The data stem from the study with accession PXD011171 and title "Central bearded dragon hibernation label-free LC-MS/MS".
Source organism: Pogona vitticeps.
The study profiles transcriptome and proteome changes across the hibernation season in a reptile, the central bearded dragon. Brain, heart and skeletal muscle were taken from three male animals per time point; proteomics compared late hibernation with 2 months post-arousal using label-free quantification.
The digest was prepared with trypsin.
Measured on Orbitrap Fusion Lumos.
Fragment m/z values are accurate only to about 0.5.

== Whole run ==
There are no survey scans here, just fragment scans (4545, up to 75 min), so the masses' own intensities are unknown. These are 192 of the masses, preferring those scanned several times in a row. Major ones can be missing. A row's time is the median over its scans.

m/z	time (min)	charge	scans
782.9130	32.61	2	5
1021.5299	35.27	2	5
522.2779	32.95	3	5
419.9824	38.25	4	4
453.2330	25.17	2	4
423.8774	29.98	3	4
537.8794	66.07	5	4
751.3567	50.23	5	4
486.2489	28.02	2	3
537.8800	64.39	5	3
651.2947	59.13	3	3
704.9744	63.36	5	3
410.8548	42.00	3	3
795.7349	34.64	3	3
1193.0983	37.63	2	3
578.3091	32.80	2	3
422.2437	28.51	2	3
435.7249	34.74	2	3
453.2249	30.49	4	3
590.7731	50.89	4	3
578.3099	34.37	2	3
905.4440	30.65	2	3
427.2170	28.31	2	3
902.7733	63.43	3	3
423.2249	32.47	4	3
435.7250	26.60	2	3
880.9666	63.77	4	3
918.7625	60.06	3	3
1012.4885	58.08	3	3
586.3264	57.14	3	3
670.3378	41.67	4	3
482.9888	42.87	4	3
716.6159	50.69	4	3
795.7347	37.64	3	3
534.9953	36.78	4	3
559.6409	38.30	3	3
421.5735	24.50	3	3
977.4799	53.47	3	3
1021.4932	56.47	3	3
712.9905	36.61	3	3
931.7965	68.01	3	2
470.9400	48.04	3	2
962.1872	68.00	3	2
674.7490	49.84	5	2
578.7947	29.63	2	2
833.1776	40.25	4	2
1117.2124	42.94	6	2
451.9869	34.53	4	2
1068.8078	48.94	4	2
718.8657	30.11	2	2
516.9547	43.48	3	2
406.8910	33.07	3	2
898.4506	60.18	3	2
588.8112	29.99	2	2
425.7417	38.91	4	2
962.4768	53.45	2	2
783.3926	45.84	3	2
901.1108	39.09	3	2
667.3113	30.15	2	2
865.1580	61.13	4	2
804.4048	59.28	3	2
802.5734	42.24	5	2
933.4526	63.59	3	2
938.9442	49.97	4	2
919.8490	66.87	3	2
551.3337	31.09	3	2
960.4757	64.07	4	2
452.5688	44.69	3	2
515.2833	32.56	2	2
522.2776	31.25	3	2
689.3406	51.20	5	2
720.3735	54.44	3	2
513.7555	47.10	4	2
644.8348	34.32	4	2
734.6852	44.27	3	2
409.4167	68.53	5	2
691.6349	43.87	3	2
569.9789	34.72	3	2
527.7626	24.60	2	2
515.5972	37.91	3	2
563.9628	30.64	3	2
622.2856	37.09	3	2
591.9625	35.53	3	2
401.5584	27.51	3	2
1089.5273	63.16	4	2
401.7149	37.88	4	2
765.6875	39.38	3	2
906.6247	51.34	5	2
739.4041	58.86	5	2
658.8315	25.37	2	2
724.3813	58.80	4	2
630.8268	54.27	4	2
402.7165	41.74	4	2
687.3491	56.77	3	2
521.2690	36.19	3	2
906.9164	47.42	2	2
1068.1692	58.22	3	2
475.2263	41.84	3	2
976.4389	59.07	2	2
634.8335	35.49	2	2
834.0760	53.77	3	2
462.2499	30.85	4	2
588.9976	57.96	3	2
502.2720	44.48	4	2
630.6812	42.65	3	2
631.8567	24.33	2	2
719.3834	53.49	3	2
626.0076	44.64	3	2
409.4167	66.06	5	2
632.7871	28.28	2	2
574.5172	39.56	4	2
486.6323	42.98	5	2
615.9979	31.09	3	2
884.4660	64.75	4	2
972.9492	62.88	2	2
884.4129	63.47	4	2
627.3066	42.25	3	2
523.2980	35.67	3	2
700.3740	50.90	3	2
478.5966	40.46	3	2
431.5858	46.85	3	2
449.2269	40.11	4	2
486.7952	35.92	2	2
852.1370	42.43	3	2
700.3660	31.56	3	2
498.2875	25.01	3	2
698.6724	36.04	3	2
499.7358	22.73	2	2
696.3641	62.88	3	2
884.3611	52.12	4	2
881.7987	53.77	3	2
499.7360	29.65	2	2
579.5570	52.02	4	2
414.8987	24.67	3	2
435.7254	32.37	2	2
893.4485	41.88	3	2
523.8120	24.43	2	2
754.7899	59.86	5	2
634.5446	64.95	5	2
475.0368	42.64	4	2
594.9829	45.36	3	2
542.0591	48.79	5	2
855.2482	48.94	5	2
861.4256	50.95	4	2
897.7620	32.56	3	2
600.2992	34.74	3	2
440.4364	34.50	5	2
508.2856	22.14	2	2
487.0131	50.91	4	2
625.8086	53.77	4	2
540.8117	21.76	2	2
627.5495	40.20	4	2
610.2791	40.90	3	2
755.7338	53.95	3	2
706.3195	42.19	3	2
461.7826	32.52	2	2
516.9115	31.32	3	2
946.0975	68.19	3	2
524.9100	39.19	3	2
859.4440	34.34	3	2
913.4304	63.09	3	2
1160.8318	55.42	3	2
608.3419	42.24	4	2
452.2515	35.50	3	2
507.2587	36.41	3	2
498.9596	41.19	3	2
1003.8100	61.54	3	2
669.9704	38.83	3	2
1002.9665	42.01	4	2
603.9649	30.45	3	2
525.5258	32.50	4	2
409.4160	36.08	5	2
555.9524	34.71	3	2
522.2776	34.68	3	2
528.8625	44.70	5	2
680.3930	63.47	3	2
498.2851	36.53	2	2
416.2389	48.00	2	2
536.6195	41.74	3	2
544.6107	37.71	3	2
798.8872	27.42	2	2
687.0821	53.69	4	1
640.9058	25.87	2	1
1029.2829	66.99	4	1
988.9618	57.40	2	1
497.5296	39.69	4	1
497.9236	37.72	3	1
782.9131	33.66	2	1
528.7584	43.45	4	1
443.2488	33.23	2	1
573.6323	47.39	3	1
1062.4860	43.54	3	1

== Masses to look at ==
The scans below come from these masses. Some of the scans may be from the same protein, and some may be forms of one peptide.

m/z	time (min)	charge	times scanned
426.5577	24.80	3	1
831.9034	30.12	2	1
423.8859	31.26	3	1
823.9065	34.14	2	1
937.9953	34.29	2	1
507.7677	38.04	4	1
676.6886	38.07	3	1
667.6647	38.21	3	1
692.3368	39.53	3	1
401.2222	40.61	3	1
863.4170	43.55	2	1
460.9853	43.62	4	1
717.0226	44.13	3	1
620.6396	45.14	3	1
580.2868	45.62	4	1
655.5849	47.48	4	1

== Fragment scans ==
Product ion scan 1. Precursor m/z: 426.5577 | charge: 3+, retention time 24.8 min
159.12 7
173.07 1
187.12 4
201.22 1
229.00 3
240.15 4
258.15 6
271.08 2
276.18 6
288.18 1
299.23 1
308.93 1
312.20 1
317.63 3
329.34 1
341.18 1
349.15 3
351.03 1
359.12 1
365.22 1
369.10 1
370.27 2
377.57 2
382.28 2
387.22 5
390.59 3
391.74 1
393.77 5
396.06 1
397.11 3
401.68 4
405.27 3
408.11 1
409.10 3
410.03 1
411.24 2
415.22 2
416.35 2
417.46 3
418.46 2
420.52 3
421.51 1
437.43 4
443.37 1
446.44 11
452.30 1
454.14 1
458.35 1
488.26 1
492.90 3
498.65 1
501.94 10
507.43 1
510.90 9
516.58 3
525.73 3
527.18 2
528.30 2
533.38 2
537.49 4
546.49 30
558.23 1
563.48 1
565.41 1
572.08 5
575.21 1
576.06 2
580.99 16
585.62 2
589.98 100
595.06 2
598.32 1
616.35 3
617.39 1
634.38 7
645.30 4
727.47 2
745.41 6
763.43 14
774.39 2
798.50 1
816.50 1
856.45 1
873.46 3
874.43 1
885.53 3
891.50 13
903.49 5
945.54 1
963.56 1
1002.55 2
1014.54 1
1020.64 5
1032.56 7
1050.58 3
Peak annotations:
589.98: y10^2
546.49: y9^2
580.99: y10-18^2
763.43: y6
891.50: y7
446.44: y7^2
501.94: b9^2 or y8-18^2
510.90: y8^2
159.12: a2
634.38: y5
745.41: b7
276.18: y2
1020.64: y8
240.15: b3-18
187.12: b2
405.27: y3
317.63: y5^2
873.46: b8
382.28: y6^2
533.38: y4
874.43: b8 iso1
Best hit: VSAEKETKEEK, probability 99%

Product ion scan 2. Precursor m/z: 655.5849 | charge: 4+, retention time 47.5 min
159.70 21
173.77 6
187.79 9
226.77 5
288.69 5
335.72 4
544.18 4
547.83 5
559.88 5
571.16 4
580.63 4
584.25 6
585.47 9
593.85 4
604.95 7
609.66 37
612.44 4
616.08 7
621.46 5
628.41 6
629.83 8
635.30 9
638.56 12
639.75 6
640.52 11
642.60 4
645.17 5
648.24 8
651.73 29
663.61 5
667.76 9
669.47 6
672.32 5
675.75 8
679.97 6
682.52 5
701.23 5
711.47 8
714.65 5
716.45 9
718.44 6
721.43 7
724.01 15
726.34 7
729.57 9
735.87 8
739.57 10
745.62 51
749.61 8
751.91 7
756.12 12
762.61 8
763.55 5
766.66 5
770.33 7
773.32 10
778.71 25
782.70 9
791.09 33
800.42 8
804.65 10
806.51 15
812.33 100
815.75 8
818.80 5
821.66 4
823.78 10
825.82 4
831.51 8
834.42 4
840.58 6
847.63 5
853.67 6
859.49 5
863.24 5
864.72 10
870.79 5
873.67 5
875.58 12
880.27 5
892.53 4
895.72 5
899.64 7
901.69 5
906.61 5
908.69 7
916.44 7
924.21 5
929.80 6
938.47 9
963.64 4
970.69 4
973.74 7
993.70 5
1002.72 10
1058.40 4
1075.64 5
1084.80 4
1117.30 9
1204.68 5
Peak annotations:
875.58: y8
823.78: b14^2
804.65: y7
864.72: y15^2 or b15-17^2
773.32: b13^2
1002.72: y17^2
729.57: b19^3
716.45: a7
635.30: b11-17^2 or b11-18^2
667.76: y12^2
938.47: y16^2
1117.30: y19^2
800.42: y14^2
735.87: y13^2
1075.64: y10
1204.68: y11
Best hit: SVTVTQKM[+15.9949]EEHEETVAEKLVSTK, probability 99%

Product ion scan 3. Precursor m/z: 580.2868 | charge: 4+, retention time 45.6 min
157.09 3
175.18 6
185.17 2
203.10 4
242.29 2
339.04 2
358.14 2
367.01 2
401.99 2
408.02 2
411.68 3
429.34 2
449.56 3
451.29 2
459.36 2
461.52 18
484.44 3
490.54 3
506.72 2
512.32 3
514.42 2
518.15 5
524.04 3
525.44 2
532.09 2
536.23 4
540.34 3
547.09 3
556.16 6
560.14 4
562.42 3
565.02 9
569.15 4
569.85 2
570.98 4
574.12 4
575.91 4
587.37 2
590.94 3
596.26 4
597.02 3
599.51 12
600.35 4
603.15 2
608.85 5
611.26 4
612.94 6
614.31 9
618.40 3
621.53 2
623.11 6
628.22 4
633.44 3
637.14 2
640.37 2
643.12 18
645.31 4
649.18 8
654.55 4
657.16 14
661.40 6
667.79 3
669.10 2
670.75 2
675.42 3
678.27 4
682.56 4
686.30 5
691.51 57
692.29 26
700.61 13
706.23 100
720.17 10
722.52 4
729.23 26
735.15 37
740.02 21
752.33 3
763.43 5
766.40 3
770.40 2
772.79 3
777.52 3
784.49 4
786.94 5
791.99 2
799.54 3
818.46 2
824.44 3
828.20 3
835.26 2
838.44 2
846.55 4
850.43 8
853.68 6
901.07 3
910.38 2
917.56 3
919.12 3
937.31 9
Peak annotations:
706.23: y19^3
691.51: y12^2
735.15: y13^2
740.02: y20^3
643.12: y11^2
461.52: y12^3
657.16: y18^3
599.51: y10^2
937.31: b9
850.43: b8
203.10: b2
Best hit: TTFSRASVSPSSGFRSQSWSR, probability 99%

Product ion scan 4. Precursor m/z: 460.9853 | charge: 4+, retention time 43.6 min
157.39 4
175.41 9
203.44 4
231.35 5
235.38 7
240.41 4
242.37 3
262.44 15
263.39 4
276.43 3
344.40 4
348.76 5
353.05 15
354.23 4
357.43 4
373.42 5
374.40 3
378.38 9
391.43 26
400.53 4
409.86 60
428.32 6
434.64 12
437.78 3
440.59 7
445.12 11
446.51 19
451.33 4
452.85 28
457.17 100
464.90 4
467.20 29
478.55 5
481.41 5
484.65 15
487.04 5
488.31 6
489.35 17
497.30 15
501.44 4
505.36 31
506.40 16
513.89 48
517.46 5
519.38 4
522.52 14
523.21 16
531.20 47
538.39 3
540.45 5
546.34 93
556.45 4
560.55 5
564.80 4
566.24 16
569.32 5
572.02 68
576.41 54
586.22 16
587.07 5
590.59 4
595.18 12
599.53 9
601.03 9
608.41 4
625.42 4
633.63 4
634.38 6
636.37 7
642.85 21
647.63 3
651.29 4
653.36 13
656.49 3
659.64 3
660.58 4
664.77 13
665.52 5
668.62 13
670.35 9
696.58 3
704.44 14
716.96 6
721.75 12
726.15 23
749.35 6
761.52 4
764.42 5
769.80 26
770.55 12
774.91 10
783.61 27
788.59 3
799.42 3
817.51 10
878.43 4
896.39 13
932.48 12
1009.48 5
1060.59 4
Peak annotations: no ion series assigned
Best hit: not identified

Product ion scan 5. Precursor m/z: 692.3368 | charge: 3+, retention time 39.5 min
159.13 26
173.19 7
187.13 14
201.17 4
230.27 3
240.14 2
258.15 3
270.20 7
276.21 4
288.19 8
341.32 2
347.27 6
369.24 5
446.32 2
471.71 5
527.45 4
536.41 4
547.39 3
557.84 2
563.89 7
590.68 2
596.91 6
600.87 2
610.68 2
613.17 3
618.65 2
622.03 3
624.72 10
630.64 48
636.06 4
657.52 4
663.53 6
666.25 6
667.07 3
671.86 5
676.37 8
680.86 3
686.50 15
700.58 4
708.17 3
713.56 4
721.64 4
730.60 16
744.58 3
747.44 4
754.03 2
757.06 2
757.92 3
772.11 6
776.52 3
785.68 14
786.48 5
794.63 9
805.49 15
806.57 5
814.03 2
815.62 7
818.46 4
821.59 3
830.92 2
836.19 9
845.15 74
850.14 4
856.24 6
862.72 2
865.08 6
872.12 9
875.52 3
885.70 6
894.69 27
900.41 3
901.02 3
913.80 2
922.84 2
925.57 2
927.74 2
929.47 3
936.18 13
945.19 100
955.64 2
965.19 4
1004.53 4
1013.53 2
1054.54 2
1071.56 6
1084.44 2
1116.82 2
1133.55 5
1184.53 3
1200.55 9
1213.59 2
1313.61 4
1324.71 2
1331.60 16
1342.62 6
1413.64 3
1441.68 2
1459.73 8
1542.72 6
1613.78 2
Relative to scan 2, this peptide measures about 544.32 Da lighter. Shifted by that mass, divided by the ion's charge: that scan's y16^2 to 666.25 (y11^2 here), y17^2 to 730.60 (y12^2 here), y19^2 to 845.15 (y14^2 here).
Peak annotations:
945.19: y16^2
845.15: y14^2
630.64: y16^3
894.69: y15^2
159.13: a2
730.60: y12^2
1331.60: y11
805.49: y7
686.50: precursor-18^3
187.13: b2
936.18: y16-18^2
624.72: y16-17^3 or y16-18^3
794.63: y13^2
1200.55: y10
836.19: y14-18^2
1459.73: y12
288.19: b3
676.37: y6
270.20: b3-18
347.27: y3
1071.56: y9
666.25: y11^2
865.08: b15^2
806.57: y7 iso1
471.71: y8^2
369.24: b4-18
1133.55: b10
1004.53: b9
1313.61: y11-18
276.21: y2
536.41: y9^2
547.39: y5
258.15: y2-18
744.58: b7
900.41: b16^2
875.52: b8
1441.68: y12-18
446.32: y4
Best hit: SVTVTQKMEEHEETVAEK, probability 99%

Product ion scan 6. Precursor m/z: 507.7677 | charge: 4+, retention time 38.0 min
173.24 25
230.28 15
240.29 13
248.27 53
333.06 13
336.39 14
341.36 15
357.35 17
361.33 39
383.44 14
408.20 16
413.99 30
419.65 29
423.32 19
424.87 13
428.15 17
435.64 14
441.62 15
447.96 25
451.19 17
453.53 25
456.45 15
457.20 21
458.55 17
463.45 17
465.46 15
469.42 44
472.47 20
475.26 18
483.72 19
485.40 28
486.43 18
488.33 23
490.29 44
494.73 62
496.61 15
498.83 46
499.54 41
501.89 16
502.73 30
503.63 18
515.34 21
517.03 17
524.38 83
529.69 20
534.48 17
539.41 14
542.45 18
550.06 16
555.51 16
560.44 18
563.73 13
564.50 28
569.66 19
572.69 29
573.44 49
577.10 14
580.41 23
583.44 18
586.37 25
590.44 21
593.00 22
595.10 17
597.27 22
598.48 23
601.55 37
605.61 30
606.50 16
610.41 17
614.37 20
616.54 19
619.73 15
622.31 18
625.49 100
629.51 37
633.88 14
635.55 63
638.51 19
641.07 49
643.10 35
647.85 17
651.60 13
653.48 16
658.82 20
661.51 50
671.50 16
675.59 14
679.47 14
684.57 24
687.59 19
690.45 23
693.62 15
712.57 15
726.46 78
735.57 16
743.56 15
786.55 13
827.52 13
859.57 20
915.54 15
Peak annotations:
625.49: y5
524.38: y4
726.46: y6
248.27: y2
361.33: y3
601.55: b12^2
643.10: b13-18^2
485.40: b4
580.41: b5-18
598.48: b5
515.34: b10^2
357.35: b3
915.54: b8
786.55: b7
827.52: y7
Best hit: KVEKITSEGGDGTTTYITK, probability 99%

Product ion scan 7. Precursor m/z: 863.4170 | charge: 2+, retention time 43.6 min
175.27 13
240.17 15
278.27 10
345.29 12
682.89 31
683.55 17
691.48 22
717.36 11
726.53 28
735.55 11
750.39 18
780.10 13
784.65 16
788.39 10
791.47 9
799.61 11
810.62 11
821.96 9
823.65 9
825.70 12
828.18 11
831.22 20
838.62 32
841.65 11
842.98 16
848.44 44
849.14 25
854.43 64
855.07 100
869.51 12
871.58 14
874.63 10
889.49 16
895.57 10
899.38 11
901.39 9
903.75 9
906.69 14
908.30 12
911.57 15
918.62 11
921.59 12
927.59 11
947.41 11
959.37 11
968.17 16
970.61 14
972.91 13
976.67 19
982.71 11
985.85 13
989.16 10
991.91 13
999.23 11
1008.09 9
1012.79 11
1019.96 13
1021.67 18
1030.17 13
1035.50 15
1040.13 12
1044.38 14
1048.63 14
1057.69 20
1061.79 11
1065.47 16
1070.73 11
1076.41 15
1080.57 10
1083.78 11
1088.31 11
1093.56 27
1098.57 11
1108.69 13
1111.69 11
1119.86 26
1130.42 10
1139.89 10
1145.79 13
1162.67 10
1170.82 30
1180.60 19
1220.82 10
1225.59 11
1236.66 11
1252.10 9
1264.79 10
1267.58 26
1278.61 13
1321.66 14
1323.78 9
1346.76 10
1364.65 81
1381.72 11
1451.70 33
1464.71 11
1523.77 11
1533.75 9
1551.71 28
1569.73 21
Peak annotations:
1364.65: y12-17
854.43: precursor-18^2
1451.70: y13-17
1551.71: b15
1093.56: y9-17
1267.58: y11-17
691.48: y12^2
976.67: b10
1180.60: y10-17
750.39: y6
784.65: y14^2
889.49: y7-17
240.17: b3-18
175.27: y1
1278.61: b13
345.29: b4
1381.72: y12
1464.71: b14
828.18: y15^2
1533.75: b15-18
Best hit: ASVSPSSGFRSQSWSR, probability 99%

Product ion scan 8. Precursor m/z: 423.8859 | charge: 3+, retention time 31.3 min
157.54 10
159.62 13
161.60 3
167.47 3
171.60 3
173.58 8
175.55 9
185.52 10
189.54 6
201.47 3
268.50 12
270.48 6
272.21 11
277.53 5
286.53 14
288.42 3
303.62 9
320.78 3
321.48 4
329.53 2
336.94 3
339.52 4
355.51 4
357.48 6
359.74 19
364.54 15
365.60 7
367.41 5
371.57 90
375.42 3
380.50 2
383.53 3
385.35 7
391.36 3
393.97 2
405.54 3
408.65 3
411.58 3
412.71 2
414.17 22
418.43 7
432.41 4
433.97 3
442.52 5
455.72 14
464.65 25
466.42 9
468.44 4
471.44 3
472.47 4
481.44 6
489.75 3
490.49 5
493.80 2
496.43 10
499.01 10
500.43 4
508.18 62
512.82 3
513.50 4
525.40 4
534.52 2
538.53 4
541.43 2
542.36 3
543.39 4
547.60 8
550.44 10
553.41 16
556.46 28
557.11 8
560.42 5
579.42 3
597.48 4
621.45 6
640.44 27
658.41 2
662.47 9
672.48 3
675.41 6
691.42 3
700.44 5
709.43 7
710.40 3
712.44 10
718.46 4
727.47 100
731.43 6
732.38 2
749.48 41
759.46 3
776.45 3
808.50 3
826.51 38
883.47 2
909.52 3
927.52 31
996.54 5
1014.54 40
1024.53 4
Peak annotations:
727.47: y6
371.57: y10^3
508.18: y9^2
1014.54: y9
826.51: y7
927.52: y8
556.46: y10^2
640.44: y5
464.65: y8^2
414.17: y7^2
553.41: y4
364.54: y6^2
272.21: b6^2
499.01: y9-18^2
466.42: y3
543.39: b6
Best hit: SAPSTVSSSYKR, probability 99%

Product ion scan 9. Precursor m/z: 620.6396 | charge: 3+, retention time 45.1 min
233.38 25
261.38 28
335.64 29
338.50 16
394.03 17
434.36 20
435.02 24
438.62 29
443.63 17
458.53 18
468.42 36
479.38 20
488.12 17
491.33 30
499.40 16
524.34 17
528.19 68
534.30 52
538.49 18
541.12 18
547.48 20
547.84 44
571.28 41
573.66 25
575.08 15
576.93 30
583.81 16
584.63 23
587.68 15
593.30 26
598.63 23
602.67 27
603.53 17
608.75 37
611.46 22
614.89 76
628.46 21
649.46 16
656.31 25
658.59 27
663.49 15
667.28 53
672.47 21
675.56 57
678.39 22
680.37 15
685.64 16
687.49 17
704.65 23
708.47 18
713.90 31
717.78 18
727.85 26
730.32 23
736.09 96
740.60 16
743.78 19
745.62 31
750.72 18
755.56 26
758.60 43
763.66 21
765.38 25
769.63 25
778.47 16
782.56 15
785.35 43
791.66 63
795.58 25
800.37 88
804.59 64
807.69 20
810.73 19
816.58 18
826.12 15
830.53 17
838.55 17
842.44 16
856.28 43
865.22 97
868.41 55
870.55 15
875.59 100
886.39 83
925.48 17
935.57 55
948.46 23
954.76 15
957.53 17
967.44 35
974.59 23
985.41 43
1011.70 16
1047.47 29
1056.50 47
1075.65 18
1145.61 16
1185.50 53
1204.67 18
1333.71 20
Compared with scan 2, this peptide measures about 759.41 Da lighter. Recurring here: scan 2's y7, y8, y10, y11, y12^2, y13^2 and y14^2.
Peak annotations:
875.59: y8
865.22: y15^2
736.09: y13^2
800.37: y14^2
886.39: b7
614.89: precursor-18^3
804.59: y7
675.56: y6
868.41: b7-18
667.28: y12^2
1185.50: b10
534.30: y14^3
1056.50: b9
985.41: b8
785.35: b6
713.90: b12^2
438.62: y8^2 or b11^3
593.30: b10^2
656.31: b5
974.59: y9
763.66: b13^2
434.36: y4
1333.71: y12
547.48: y5
1204.67: y11
1075.65: y10
538.49: y10^2 or b14^3
488.12: y9^2
338.50: y6^2
Best hit: MEEHEETVAEKLVSTK, probability 99%

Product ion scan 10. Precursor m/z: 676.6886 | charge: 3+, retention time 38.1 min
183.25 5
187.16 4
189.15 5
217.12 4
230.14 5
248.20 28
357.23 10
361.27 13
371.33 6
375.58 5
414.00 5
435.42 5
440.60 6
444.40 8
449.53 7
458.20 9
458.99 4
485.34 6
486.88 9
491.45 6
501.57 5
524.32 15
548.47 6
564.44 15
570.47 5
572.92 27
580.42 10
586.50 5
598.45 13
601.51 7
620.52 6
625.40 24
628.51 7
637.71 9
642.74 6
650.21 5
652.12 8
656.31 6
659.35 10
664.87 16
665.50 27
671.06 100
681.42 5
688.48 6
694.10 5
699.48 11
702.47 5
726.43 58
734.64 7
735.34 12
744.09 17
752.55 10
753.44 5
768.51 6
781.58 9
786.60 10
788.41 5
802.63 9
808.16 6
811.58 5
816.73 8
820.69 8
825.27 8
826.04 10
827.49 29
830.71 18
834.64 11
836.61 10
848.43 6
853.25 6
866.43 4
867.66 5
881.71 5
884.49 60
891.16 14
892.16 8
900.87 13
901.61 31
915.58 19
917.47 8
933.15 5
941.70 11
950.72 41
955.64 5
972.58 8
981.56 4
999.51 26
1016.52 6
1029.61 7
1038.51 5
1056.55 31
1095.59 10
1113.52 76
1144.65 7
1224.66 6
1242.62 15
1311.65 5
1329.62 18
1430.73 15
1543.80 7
The same neutral mass as scan 6, at another charge and at about the same time. Recurring here: that scan's b8, b12^2, y2, y3, y4, y5, y6 and y7.
Peak annotations:
671.06: precursor-18^3
1113.52: y11
884.49: y8
726.43: y6
950.72: y18^2
1056.55: y10
827.49: y7
248.20: y2
665.50: y13^2
572.92: b11^2
999.51: y9
625.40: y5
915.58: b8
1329.62: y13
744.09: b15-18^2
524.32: y4
1242.62: y12
1430.73: y14
891.16: b17^2
361.27: y3
900.87: y17^2
598.45: b5
834.64: b16^2
699.48: b6
941.70: b18^2 or y18-18^2
357.23: b3
1095.59: y11-18
580.42: b5-18
836.61: y16^2
786.60: b7
486.88: b9^2
458.20: b8^2
652.12: b13^2
972.58: b9
1543.80: y15
1144.65: b11
1029.61: b10
601.51: b12^2
485.34: b4
768.51: b7-18
230.14: y2-18
1311.65: y13-18
1038.51: y10-18
681.42: b6-18
570.47: a5
702.47: b14^2
866.43: y8-18
981.56: y9-18
Best hit: KVEKITSEGGDGTTTYITK, probability 99%

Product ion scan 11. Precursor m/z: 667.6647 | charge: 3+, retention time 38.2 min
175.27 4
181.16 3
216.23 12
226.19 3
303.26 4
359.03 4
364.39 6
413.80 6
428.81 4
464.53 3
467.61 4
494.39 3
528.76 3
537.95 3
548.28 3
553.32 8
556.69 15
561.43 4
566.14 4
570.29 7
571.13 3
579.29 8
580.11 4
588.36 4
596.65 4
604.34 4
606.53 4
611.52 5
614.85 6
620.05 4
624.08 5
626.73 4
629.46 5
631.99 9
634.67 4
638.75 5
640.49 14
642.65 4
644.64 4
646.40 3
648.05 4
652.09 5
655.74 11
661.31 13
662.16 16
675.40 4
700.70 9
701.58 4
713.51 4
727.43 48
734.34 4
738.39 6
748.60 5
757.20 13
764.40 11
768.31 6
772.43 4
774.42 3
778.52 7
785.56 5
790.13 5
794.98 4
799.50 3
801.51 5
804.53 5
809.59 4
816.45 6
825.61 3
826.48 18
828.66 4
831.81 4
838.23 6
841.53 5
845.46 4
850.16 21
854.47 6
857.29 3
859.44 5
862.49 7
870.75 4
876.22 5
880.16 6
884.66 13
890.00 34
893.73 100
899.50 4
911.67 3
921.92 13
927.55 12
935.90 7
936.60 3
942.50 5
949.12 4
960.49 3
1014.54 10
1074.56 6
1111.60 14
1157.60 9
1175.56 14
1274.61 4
Compared with scan 8, the neutral mass is about 731.34 Da heavier. Recurring here: scan 8's y4, y5, y6, y7, y8, y9 and y10^2. Moved by the same mass: that scan's b6 to 1274.61 (b12 here).
Peak annotations:
893.73: y16^2
727.43: y6
850.16: y15^2 or b16^2
826.48: y7
556.69: y10^2
1111.60: y10
640.49: y5
1175.56: b11
757.20: y14^2
884.66: y16-18^2
216.23: b2
927.55: y8
1014.54: y9
1157.60: b11-18
579.29: b11-18^2
553.32: y4
1074.56: b10
713.51: y13^2
1274.61: b12
588.36: b11^2
Best hit: SQSWSRSAPSTVSSSYKR, probability 99%

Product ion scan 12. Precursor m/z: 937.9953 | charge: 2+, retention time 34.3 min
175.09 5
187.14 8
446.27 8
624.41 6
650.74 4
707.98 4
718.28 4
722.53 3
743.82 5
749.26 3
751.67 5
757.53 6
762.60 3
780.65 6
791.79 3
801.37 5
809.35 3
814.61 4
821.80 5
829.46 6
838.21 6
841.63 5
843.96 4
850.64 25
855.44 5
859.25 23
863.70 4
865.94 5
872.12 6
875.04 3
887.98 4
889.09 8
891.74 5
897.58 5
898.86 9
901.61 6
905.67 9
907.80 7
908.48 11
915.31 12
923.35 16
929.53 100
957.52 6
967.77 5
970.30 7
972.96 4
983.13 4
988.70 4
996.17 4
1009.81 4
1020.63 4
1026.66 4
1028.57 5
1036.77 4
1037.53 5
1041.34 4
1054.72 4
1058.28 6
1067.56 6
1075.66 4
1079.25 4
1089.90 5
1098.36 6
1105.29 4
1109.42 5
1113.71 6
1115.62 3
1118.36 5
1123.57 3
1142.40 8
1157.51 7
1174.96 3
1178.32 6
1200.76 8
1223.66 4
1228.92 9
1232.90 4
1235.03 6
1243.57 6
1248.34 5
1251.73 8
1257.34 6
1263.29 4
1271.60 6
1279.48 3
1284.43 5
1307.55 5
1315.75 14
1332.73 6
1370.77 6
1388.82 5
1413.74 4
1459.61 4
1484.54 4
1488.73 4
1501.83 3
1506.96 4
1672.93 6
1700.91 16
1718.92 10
Peak annotations:
859.25: y16^2
1700.91: b17
1315.75: y12-17
908.48: y8
1251.73: b12
1332.73: y12
624.41: y6
780.65: y7
1370.77: b13-18
175.09: y1
1388.82: b13
1413.74: y13-18
1501.83: b14
Best hit: SAPSTVSSSYKRHLGAAR, probability 90%

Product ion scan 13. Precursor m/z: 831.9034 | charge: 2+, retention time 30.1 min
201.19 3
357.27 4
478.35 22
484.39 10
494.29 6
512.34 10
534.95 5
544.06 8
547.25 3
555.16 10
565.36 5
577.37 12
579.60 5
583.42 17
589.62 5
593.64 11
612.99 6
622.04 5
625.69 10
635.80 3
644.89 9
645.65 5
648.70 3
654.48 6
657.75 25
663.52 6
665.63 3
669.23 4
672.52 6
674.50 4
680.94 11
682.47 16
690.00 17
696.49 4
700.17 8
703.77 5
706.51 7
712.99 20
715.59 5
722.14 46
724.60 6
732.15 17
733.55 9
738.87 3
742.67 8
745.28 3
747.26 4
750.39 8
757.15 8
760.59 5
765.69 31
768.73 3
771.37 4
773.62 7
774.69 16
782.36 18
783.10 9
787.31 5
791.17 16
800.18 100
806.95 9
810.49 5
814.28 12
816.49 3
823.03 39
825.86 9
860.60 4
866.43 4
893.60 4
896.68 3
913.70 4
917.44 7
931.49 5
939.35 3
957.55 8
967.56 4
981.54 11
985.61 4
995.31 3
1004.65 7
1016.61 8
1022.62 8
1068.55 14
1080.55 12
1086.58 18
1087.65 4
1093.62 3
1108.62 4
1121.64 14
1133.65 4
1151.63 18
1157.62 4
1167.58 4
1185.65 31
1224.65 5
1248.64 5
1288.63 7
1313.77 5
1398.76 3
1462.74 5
Peak annotations:
722.14: b13^2
823.03: precursor-18^2
765.69: b14^2
1185.65: b11
478.35: y4
782.36: y14^2
1151.63: y10
1086.58: b10
732.15: y13^2
583.42: b6
682.47: b7
1068.55: b10-18
577.37: y5
1080.55: y9
593.64: b11^2
981.54: y8
512.34: b5
484.39: a5
644.89: y11^2
957.55: b9
706.51: y6
1288.63: y11
654.48: a7
494.29: b5-18
1313.77: b12
1462.74: y13
565.36: b6-18
1133.65: y10-18
357.27: b4-18
1087.65: b10 iso1
1167.58: b11-18
816.49: y7-18
201.19: b2
Best hit: VTSSHAVM[+15.9949]KEVKESD, probability 99%

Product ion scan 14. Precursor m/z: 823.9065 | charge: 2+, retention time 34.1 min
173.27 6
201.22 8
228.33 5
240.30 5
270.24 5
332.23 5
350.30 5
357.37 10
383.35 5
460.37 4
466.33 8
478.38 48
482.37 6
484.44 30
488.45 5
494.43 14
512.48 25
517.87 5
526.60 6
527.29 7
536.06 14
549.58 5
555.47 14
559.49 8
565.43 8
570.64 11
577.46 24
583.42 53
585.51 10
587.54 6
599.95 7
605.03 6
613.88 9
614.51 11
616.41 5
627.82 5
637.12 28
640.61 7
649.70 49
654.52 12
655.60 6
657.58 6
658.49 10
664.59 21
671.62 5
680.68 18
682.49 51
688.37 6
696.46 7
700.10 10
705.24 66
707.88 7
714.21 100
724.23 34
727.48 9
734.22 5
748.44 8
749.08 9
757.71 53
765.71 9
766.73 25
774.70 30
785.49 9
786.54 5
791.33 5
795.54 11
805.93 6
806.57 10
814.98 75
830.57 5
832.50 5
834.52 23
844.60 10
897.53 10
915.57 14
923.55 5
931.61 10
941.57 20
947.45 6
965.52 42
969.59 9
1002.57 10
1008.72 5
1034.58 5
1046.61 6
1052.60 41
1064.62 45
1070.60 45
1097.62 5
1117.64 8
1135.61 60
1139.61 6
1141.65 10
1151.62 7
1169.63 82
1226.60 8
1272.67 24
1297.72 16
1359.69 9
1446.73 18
Relative to scan 13, this peptide measures about 15.99 Da lighter. The peaks in common include scan 13's b2, b5, b6, b7, y4 and y5. Moved by the same mass, divided by the ion's charge: scan 13's b9 to 941.57, b10 to 1070.60, b11 to 1169.63, b11^2 to 585.51, b12 to 1297.72.
Peak annotations:
714.21: b13^2
1169.63: b11
814.98: precursor-18^2
1135.61: y10
757.71: b14^2
583.42: b6
682.49: b7
649.70: b12^2
478.38: y4
1070.60: b10
1064.62: y9
965.52: y8
1052.60: b10-18
724.23: y13^2
774.70: y14^2
637.12: y11^2
512.48: b5
577.46: y5
1272.67: y11
834.52: y7
941.57: b9
1446.73: y13
680.68: y12^2
1297.72: b12
494.43: b5-18
555.47: a6
536.06: b10^2
795.54: b8-18
357.37: b4-18
1141.65: a11
585.51: b11^2
785.49: a8
1359.69: y12
565.43: b6-18
1117.64: y10-18
201.22: b2
1151.62: b11-18
173.27: a2
688.37: y6-18
947.45: y8-18
1046.61: y9-18
923.55: b9-18
332.23: y3-18
270.24: b3-18
350.30: y3
460.37: y4-18
Best hit: VTSSHAVMKEVKESD, probability 99%

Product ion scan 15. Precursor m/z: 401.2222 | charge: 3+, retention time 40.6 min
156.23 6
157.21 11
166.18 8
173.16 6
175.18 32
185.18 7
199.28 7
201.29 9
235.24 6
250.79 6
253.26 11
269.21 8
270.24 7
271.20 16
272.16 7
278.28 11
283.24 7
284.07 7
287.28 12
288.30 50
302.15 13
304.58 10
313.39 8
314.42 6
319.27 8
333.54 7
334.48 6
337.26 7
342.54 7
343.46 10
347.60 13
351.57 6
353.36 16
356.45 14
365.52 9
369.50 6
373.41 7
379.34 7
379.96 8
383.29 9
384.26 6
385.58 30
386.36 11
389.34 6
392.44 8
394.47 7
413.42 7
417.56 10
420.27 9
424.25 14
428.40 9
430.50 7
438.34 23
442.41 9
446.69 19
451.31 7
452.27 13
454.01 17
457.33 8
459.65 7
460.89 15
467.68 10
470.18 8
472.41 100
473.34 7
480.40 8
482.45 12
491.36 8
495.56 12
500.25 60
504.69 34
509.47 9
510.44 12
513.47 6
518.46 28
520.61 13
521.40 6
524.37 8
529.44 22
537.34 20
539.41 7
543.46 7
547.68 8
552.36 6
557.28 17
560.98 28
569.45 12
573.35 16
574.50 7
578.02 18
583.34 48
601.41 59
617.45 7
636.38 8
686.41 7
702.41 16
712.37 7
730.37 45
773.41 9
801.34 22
Peak annotations:
472.41: y4
500.25: b4
601.41: y5
288.30: y2
583.34: b5-18
730.37: b6
175.18: y1
801.34: b7
271.20: y2-17
702.41: y6
253.26: b2-17
383.29: y3-18
473.34: y4 iso1
712.37: b6-18
Best hit: LRDDTEAIIR, probability 99%

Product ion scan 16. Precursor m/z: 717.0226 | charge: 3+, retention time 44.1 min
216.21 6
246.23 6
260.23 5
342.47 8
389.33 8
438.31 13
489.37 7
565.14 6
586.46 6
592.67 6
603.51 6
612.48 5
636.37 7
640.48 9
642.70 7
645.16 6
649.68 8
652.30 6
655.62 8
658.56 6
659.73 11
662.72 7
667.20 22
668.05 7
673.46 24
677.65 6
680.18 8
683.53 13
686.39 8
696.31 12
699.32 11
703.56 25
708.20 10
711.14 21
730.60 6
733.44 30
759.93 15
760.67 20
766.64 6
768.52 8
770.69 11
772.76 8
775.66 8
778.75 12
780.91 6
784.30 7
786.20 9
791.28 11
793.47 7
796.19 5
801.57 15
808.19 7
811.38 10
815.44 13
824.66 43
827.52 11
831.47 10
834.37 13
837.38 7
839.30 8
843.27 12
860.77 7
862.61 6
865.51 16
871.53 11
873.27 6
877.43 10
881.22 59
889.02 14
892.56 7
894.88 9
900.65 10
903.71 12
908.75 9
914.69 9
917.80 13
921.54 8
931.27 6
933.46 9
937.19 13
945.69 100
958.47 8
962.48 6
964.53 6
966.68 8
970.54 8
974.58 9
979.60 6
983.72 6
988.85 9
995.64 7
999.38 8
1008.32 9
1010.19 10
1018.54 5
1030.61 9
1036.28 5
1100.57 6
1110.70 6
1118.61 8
Peak annotations:
945.69: y16^2
881.22: y15^2
824.66: y14^2
703.56: y12^2
711.14: precursor-18^3
815.44: b7
438.31: y7^2
1030.61: b9
389.33: b3
260.23: b2
Best hit: MKELELANTEDSRSELQR, probability 90%

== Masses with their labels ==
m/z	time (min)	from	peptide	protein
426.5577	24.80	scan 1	VSAEKETKEEK	NEFM
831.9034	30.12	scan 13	VTSSHAVM[+15.9949]KEVKESD	NEFM
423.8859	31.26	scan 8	SAPSTVSSSYKR	NEFM
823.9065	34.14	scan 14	VTSSHAVMKEVKESD	NEFM
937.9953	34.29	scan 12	SAPSTVSSSYKRHLGAAR	NEFM
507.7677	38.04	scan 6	KVEKITSEGGDGTTTYITK	NEFM
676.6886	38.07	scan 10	KVEKITSEGGDGTTTYITK	NEFM
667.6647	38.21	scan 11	SQSWSRSAPSTVSSSYKR	NEFM
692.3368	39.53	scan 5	SVTVTQKMEEHEETVAEK	NEFM
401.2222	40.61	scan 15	LRDDTEAIIR	NEFM
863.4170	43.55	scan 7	ASVSPSSGFRSQSWSR	NEFM
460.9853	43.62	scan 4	unassigned	-
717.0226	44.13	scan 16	MKELELANTEDSRSELQR	CDC37
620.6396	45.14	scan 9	MEEHEETVAEKLVSTK	NEFM
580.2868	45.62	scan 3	TTFSRASVSPSSGFRSQSWSR	NEFM
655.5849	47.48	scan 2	SVTVTQKM[+15.9949]EEHEETVAEKLVSTK	NEFM

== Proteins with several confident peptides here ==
- Scans 1, 2, 3, 5, 6, 7, 8, 9, 10, 11, 12, 13, 14 and 15: 12 peptides of Neurofilament medium polypeptide (NEFM, A0A6J0SBA8). These scans cover residues 21-59, 190-199, 800-810, 878-919 and 924-938 of its 938 residues.